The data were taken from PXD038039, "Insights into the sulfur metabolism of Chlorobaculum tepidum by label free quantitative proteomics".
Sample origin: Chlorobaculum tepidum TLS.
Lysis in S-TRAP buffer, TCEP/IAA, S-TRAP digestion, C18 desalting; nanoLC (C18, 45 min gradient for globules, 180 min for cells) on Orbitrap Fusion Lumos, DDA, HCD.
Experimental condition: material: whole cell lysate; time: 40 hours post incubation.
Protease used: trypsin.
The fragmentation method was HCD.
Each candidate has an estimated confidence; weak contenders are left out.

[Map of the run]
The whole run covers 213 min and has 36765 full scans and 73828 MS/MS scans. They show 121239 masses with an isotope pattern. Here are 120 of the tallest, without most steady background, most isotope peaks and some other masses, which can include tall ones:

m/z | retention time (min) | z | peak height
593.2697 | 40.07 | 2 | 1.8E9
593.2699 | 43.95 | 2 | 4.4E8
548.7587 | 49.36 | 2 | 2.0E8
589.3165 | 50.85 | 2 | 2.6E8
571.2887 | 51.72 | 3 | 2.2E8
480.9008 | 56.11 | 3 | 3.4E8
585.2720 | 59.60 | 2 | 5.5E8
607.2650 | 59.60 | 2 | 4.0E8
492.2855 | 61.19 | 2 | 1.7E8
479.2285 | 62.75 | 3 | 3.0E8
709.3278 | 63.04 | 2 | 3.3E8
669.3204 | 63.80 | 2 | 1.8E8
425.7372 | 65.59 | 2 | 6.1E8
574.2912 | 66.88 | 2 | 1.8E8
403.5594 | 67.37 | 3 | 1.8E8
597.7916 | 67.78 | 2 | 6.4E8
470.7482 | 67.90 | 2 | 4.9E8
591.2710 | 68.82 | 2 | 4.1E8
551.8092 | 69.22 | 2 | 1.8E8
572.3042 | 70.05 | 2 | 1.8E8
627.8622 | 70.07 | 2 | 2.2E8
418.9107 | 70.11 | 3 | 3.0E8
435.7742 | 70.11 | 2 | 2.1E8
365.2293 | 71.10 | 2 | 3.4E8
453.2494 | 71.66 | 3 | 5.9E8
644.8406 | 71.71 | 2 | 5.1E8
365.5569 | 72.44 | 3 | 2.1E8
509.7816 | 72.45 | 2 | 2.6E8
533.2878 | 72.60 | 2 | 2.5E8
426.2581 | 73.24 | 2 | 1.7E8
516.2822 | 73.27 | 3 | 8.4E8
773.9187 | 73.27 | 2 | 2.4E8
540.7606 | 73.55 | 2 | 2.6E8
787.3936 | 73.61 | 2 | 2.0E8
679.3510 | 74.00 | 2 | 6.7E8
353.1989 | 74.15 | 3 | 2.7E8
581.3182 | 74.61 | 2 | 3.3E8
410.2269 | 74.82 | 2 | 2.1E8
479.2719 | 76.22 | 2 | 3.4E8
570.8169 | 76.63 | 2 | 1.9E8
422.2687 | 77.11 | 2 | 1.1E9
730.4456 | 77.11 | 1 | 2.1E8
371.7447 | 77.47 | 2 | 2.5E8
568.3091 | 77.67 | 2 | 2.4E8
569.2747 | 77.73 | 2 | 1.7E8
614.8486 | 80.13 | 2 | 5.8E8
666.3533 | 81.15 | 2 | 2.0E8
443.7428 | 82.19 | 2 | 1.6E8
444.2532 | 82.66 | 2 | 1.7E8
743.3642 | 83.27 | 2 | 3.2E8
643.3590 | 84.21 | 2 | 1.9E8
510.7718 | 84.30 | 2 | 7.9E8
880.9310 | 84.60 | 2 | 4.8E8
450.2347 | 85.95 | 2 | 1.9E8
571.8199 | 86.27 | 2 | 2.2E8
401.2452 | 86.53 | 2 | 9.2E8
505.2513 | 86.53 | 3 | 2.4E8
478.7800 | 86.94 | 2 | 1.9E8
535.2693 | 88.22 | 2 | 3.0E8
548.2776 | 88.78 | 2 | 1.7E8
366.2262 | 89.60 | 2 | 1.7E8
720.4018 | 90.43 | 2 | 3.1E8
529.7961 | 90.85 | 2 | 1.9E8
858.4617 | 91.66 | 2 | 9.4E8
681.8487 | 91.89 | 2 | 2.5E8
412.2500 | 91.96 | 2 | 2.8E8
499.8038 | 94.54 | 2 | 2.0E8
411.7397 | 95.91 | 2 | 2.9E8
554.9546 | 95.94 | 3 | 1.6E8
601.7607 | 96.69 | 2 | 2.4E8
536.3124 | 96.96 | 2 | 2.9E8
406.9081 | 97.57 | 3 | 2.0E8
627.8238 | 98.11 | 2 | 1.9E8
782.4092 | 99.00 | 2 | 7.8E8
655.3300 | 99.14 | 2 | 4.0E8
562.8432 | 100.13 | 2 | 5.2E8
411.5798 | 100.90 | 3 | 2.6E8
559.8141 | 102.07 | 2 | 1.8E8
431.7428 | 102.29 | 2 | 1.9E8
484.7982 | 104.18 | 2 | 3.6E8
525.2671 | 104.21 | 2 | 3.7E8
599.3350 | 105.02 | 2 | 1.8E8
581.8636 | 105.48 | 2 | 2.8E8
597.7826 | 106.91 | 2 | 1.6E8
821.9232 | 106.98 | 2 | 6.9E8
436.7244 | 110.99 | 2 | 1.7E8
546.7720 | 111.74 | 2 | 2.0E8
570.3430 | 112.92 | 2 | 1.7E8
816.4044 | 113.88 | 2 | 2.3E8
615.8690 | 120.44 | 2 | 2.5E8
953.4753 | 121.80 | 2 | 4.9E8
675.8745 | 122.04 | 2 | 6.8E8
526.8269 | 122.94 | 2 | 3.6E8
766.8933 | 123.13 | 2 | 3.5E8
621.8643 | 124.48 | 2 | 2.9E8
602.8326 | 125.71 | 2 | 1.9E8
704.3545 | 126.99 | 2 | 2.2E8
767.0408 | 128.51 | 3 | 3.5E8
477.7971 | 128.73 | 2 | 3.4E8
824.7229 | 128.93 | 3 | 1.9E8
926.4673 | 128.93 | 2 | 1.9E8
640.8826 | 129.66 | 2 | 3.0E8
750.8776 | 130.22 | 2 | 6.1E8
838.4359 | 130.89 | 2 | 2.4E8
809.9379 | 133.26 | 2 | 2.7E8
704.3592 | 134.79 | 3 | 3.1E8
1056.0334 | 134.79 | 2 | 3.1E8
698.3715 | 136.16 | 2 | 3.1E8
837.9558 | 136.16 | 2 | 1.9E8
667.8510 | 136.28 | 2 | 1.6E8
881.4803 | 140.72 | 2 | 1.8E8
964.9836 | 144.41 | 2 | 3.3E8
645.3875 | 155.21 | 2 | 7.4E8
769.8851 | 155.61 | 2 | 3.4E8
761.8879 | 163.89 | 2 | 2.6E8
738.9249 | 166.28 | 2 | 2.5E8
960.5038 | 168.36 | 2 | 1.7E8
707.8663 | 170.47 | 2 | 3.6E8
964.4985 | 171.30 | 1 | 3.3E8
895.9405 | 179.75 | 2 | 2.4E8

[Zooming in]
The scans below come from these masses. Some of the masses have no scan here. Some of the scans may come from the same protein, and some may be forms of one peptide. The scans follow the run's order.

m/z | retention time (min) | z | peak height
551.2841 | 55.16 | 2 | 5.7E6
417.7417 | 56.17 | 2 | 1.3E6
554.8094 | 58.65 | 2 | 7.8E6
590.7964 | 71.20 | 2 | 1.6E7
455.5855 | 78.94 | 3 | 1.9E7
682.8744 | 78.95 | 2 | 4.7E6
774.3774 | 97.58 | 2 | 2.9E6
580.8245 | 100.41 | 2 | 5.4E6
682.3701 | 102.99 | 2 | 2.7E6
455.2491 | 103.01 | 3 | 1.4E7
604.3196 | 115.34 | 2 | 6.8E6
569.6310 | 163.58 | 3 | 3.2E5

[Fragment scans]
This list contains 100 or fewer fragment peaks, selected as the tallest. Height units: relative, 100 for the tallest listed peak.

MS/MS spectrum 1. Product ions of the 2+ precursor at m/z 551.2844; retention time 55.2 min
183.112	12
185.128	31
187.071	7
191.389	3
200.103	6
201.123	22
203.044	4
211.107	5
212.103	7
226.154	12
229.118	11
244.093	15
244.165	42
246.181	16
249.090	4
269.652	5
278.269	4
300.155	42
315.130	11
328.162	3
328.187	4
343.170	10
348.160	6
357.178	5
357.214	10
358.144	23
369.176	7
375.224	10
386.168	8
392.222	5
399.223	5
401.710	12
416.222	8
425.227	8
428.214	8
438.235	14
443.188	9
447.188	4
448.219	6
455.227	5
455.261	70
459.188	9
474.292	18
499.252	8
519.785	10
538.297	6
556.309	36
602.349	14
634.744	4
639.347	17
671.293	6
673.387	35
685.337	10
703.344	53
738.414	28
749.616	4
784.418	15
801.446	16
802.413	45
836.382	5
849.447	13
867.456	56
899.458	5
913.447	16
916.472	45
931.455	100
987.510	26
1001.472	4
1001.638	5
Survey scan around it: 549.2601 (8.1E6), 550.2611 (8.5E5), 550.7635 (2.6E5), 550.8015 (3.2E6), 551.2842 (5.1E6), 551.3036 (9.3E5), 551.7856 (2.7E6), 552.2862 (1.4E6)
Labelled peaks: 931.455 is y8; 455.261 is y4; 867.456 is y8-CH4SO; 703.344 is y6; 802.413 is y7; 244.165 is y2; 300.155 is b3; 556.309 is y5; 738.414 is y7-CH4SO; 201.123 is int VE-CO; 639.347 is y6-CH4SO; 913.447 is y8-H2O; 438.235 is y4-NH3; 401.710 is y7++; 226.154 is y2-H2O; 229.118 is int VE; 343.170 is y6-H2O++; 685.337 is y6-H2O; 212.103 is int PN; 348.160 is int VM(+15.99)T; 538.297 is y5-H2O; 211.107 is int VE-H2O; 399.223 is b4; 269.652 is y5-H2O++; 249.090 is int M(+15.99)T; 328.187 is int VEV
Matches:
1) AVEVM(+15.99)TPNPK: confident
From: Carbohydrate isomerase, KpsF/GutQ family (CT0270, Q8KFQ2)
Probably mixed in: LADQAQVEVK (2+), giving 185.128 is b2; 246.181 is y2; 375.224 is y3; 428.214 is b4; 474.292 is y4; 499.252 is b5; 602.349 is y5; 673.387 is y6; 801.446 is y7; 916.472 is y8; 987.510 is y9

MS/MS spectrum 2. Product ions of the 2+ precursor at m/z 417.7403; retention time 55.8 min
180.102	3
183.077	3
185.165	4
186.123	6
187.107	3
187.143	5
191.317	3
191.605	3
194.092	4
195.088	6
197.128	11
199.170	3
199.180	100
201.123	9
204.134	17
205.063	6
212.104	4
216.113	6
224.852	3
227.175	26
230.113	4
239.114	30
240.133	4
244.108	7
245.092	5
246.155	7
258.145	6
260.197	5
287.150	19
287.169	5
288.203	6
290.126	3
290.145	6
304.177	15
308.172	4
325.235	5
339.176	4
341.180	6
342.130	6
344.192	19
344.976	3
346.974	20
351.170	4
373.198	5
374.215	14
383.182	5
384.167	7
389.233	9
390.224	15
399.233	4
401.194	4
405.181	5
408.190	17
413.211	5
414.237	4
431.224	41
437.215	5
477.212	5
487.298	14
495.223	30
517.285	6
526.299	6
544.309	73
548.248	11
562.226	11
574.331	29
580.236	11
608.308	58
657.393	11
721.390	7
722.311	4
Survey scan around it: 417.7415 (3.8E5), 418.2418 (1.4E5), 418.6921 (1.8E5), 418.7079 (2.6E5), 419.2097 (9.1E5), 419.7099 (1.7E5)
Labelled peaks: 199.180 is a2; 544.309 is y6-CH4SO; 608.308 is y6; 431.224 is y5-CH4SO; 495.223 is y5; 227.175 is b2; 344.192 is y4-CH4SO; 204.134 is y2; 408.190 is y4; 657.393 is y7-CH4SO; 721.390 is y7; 186.123 is y2-H2O; 258.145 is int ISG; 287.169 is y3-CH4SO; 405.181 is int ISGM(+15.99); 477.212 is y5-H2O; 351.170 is y3; 240.133 is int ISG-H2O; 187.107 is y2-NH3
Matches:
1) IIISGM(+15.99)GK: confident
From: Carbohydrate isomerase, KpsF/GutQ family (CT0270, Q8KFQ2)
Probably mixed in: HTPEDVSLQAR (3+), giving 239.114 is b2; 246.155 is y2; 374.215 is y3; 487.298 is y4; 574.331 is y5; 580.236 is b5

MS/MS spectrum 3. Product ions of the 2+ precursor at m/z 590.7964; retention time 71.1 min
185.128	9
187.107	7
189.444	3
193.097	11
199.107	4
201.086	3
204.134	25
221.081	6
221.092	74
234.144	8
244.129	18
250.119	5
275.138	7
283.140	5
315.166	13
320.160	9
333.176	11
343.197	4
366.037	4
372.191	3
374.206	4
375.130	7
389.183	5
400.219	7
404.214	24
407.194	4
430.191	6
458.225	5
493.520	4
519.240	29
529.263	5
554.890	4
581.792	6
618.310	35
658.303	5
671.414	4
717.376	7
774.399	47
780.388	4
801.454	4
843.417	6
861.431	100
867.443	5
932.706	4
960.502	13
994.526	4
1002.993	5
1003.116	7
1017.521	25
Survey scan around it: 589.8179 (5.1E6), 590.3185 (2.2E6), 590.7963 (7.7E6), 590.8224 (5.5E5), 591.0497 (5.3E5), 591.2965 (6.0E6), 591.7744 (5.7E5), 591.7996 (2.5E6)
Labelled peaks: 861.431 is y9; 221.092 is b2; 774.399 is y8; 618.310 is y6; 519.240 is y5; 1017.521 is y11; 204.134 is y2; 404.214 is y4; 244.129 is int GVS; 315.166 is y3-H2O; 960.502 is y10; 333.176 is y3; 193.097 is a2; 320.160 is b3; 187.107 is y2-NH3; 717.376 is y7; 843.417 is y9-H2O; 581.792 is prec-H2O++; 389.183 is b4-H2O; 407.194 is b4; 343.197 is int VSGV; 201.086 is int AE
Matches:
1) YGVSGVVDAEGK: confident
From: Carbohydrate isomerase, KpsF/GutQ family (CT0270, Q8KFQ2)

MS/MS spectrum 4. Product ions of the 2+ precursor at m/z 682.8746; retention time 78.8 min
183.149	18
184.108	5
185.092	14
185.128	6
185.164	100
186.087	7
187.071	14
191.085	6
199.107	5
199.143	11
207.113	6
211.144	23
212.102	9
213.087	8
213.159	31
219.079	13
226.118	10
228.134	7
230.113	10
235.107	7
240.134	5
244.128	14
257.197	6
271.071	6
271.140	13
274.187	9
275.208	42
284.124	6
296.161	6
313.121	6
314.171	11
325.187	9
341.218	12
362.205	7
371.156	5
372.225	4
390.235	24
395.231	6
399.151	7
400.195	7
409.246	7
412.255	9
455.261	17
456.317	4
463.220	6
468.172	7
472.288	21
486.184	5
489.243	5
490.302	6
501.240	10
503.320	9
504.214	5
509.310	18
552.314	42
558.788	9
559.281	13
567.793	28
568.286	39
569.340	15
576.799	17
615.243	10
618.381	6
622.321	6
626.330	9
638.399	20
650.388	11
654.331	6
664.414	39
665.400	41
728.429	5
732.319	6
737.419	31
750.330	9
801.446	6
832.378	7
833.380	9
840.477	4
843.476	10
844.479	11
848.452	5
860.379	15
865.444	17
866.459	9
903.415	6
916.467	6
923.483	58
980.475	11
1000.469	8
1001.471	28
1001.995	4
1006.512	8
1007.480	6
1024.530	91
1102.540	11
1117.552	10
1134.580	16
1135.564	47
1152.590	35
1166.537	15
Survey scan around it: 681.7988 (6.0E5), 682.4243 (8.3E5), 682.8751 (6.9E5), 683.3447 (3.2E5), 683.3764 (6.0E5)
Labelled peaks: 185.164 is a2; 1024.530 is y9; 923.483 is y8; 1135.564 is y10-NH3; 275.208 is y2; 568.286 is y10-NH3++; 1152.590 is y10; 213.159 is b2; 737.419 is y6; 567.793 is y10-H2O++; 390.235 is y3; 576.799 is y10++; 1134.580 is y10-H2O; 187.071 is int GE; 244.128 is int DK; 341.218 is b3; 650.388 is y5; 230.113 is int QT; 212.102 is int QT-H2O; 866.459 is y7; 503.320 is y4; 626.330 is y11++; 1006.512 is y9-H2O; 235.107 is int SF; 228.134 is int VQ; 257.197 is y2-H2O; 463.220 is int SFLD; 207.113 is int SF-CO; 848.452 is y7-H2O; 372.225 is y3-H2O
Matches:
1) LVQTGESFLDKK: confident
From: Carbohydrate isomerase, KpsF/GutQ family (CT0270, Q8KFQ2)
Probably mixed in: VVDADGSVLM(+15.99)SQK (2+), giving 199.143 is b2; 314.171 is b3; 362.205 is y3; 622.321 is y5; 865.444 is y8; 980.475 is y9; 1166.537 is y11

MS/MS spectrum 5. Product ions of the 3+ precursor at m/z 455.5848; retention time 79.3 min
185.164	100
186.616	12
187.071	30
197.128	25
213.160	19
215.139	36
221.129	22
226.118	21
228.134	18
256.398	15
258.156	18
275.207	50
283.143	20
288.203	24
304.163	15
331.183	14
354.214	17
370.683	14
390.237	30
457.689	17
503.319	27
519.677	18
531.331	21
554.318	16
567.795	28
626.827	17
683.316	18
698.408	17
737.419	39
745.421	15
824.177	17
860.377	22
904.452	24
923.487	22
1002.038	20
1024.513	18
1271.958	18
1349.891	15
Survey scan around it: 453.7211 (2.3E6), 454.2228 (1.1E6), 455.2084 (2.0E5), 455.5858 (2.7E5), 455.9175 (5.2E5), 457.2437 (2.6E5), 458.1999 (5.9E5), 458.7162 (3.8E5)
Same neutral mass as scan 4, in a different charge state. Shared peaks include scan 4's b2, y2, y3, y4, y6 and y8.
Labelled peaks: 185.164 is a2; 275.207 is y2; 737.419 is y6; 390.237 is y3; 567.795 is y10-H2O++; 503.319 is y4; 923.487 is y8; 213.160 is b2; 186.616 is y3-H2O++
Matches:
1) LVQTGESFLDKK: confident
From: Carbohydrate isomerase, KpsF/GutQ family (CT0270, Q8KFQ2)

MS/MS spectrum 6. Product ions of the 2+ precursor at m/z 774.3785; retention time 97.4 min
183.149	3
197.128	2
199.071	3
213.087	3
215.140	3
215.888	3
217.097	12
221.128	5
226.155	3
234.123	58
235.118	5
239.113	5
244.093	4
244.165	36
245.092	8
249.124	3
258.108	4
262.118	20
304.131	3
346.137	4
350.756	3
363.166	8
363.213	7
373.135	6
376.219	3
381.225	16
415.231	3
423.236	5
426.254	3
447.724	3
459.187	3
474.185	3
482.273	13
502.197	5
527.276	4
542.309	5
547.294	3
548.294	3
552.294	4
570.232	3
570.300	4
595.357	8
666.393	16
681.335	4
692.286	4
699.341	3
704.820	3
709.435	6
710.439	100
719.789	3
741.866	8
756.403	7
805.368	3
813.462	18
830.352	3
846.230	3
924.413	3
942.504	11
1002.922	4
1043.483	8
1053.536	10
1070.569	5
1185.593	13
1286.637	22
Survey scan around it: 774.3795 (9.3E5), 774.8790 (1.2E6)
Labelled peaks: 234.123 is a2; 244.165 is y2; 1286.637 is y11; 262.118 is b2; 813.462 is y7; 381.225 is y3; 666.393 is y6; 482.273 is y4; 1185.593 is y10; 942.504 is y8; 1053.536 is y9-NH3; 595.357 is y5; 245.092 is b2-NH3; 363.166 is b3; 363.213 is y3-H2O; 373.135 is int DQE; 423.236 is int ALTH; 1070.569 is y9; 235.118 is int HP; 239.113 is int TH; 221.128 is int FT-CO; 244.093 is int DQ; 527.276 is y9-NH3++; 346.137 is b3-NH3; 258.108 is int QE; 249.124 is int FT; 474.185 is int TDQE; 215.140 is int LT; 226.155 is y2-H2O; 197.128 is int LT-H2O
Matches:
1) NFTDQEFALTHPK: confident
From: Carbohydrate isomerase, KpsF/GutQ family (CT0270, Q8KFQ2)

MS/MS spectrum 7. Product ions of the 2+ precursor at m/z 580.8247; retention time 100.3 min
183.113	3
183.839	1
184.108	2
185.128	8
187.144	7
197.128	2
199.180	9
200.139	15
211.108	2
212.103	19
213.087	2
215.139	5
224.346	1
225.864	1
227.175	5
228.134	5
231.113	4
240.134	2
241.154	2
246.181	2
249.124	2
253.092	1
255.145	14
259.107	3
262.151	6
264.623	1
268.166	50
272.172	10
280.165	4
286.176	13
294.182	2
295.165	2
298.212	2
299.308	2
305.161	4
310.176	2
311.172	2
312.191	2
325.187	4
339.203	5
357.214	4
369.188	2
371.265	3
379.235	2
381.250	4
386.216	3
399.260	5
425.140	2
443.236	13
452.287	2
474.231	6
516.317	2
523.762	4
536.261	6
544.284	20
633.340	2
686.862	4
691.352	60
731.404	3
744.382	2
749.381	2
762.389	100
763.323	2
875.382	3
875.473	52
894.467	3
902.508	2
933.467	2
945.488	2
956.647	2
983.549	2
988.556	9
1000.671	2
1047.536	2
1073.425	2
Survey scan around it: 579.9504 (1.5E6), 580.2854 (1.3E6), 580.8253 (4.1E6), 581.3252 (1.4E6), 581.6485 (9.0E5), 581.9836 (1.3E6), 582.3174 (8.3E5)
Labelled peaks: 762.389 is y7; 691.352 is y6; 875.473 is y8; 268.166 is b3-H2O; 544.284 is y5; 212.103 is int NP; 255.145 is y2-NH3; 443.236 is y4; 286.176 is b3; 272.172 is y2; 988.556 is y9; 199.180 is int II-CO; 185.128 is int IA; 187.144 is int TI-CO; 399.260 is b4; 215.139 is int TI; 227.175 is int II; 381.250 is b4-H2O; 231.113 is int FT-H2O; 386.216 is y3; 371.265 is a4; 744.382 is y7-H2O; 249.124 is int FT; 298.212 is int IIA; 452.287 is b5-H2O; 369.188 is y3-NH3; 184.108 is int NP-CO; 197.128 is int TI-H2O
Matches:
1) ATIIAFTGNPR: confident
From: Carbohydrate isomerase, KpsF/GutQ family (CT0270, Q8KFQ2)

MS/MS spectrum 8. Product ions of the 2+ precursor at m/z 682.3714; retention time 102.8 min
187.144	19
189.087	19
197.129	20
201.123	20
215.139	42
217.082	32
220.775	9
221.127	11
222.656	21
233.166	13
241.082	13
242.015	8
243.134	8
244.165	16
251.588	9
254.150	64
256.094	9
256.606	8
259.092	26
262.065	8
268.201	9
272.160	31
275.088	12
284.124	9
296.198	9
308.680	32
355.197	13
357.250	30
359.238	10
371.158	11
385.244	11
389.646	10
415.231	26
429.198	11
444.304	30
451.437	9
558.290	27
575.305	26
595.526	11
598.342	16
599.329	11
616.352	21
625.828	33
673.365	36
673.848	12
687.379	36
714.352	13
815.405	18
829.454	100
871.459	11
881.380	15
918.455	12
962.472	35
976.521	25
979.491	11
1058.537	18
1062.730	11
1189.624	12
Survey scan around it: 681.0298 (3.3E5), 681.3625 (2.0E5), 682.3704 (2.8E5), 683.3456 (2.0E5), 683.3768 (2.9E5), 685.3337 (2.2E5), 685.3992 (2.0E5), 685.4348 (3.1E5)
Labelled peaks: 254.150 is b3-H2O; 215.139 is b2; 673.365 is prec-H2O++; 962.472 is y8-NH3; 625.828 is y11++; 217.082 is int TD; 272.160 is b3; 357.250 is a4; 444.304 is y3; 575.305 is y10++; 616.352 is y5; 197.129 is b2-H2O; 189.087 is int TD-CO; 187.144 is a2; 815.405 is y7-NH3; 244.165 is a3; 598.342 is y5-H2O; 714.352 is y6-NH3; 1189.624 is b11; 979.491 is y8; 385.244 is b4; 599.329 is y5-NH3
Matches:
1) LTGIFTDGDLRR: confident
From: Carbohydrate isomerase, KpsF/GutQ family (CT0270, Q8KFQ2)

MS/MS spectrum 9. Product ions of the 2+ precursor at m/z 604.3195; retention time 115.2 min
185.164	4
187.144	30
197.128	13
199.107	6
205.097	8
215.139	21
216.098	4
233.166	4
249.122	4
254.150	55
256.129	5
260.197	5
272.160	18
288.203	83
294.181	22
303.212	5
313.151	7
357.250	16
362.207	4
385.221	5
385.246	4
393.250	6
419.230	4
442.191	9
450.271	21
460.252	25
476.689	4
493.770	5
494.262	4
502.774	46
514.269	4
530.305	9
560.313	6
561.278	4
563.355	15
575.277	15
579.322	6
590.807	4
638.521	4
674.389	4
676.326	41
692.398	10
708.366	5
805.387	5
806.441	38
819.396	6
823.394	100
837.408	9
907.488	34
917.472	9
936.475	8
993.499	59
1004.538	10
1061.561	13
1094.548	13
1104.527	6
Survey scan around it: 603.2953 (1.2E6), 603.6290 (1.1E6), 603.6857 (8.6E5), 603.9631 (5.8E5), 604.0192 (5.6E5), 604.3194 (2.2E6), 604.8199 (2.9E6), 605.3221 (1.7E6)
Relative to scan 8, the neutral mass is about 156.10 Da lighter. The peaks in common include that scan's b2, b3 and b4. Shifted by that mass: that scan's y3 to 288.203 (y2 here), y5 to 460.252 (y4 here), y8 to 823.394 (y7 here).
Labelled peaks: 823.394 is y7; 288.203 is y2; 993.499 is y9; 254.150 is b3-H2O; 676.326 is y6; 187.144 is a2; 460.252 is y4; 215.139 is b2; 272.160 is b3; 357.250 is a4; 575.277 is y5; 1094.548 is y10; 197.128 is b2-H2O; 936.475 is y8; 805.387 is y7-H2O; 385.221 is y3-H2O; 385.246 is b4; 419.230 is int TGIF; 362.207 is int IFT; 249.122 is int FT
Matches:
1) LTGIFTDGDLR: confident
From: Carbohydrate isomerase, KpsF/GutQ family (CT0270, Q8KFQ2)
Probably mixed in: FGPTNEIGVFK (2+), giving 205.097 is b2; 294.181 is y2; 393.250 is y3; 450.271 is y4; 563.355 is y5; 692.398 is y6; 806.441 is y7; 907.488 is y8; 1004.538 is y9; 1061.561 is y10

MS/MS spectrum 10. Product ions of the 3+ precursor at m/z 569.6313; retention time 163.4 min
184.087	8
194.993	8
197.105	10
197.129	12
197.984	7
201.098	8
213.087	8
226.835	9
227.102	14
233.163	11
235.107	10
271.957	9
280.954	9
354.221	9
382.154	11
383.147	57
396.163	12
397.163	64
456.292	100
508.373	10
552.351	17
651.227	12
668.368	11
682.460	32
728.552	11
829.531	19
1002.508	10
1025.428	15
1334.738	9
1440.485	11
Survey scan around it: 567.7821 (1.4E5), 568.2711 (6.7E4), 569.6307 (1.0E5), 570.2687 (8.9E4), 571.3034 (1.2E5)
Labelled peaks: 456.292 is y4; 682.460 is y6; 829.531 is y7; 552.351 is y5-NH3; 1025.428 is b9; 651.227 is b6
Matches:
1) SGM(+15.99)TEELNFILPALR: fairly confident
From: Carbohydrate isomerase, KpsF/GutQ family (CT0270, Q8KFQ2)

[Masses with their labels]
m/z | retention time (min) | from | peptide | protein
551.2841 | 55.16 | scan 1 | AVEVM(+15.99)TPNPK | Carbohydrate isomerase, KpsF/GutQ family (Q8KFQ2)
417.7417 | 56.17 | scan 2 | IIISGM(+15.99)GK | Carbohydrate isomerase, KpsF/GutQ family (Q8KFQ2)
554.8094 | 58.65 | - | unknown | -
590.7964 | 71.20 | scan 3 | YGVSGVVDAEGK | Carbohydrate isomerase, KpsF/GutQ family (Q8KFQ2)
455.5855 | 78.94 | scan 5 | LVQTGESFLDKK | Carbohydrate isomerase, KpsF/GutQ family (Q8KFQ2)
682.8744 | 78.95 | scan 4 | LVQTGESFLDKK | Carbohydrate isomerase, KpsF/GutQ family (Q8KFQ2)
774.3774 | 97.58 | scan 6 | NFTDQEFALTHPK | Carbohydrate isomerase, KpsF/GutQ family (Q8KFQ2)
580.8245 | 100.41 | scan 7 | ATIIAFTGNPR | Carbohydrate isomerase, KpsF/GutQ family (Q8KFQ2)
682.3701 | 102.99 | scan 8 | LTGIFTDGDLRR | Carbohydrate isomerase, KpsF/GutQ family (Q8KFQ2)
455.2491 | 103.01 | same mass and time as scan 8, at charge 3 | LTGIFTDGDLRR | Carbohydrate isomerase, KpsF/GutQ family (Q8KFQ2)
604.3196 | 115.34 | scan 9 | LTGIFTDGDLR | Carbohydrate isomerase, KpsF/GutQ family (Q8KFQ2)
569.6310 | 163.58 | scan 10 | SGM(+15.99)TEELNFILPALR | Carbohydrate isomerase, KpsF/GutQ family (Q8KFQ2)

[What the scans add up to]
- Scans 1, 2, 3, 4, 5, 6, 7, 8, 9 and 10: 9 peptides of Carbohydrate isomerase, KpsF/GutQ family (CT0270, Q8KFQ2). These scans cover residues 23-30, 77-91, 95-105, 154-166 and 208-253 of its 299 residues.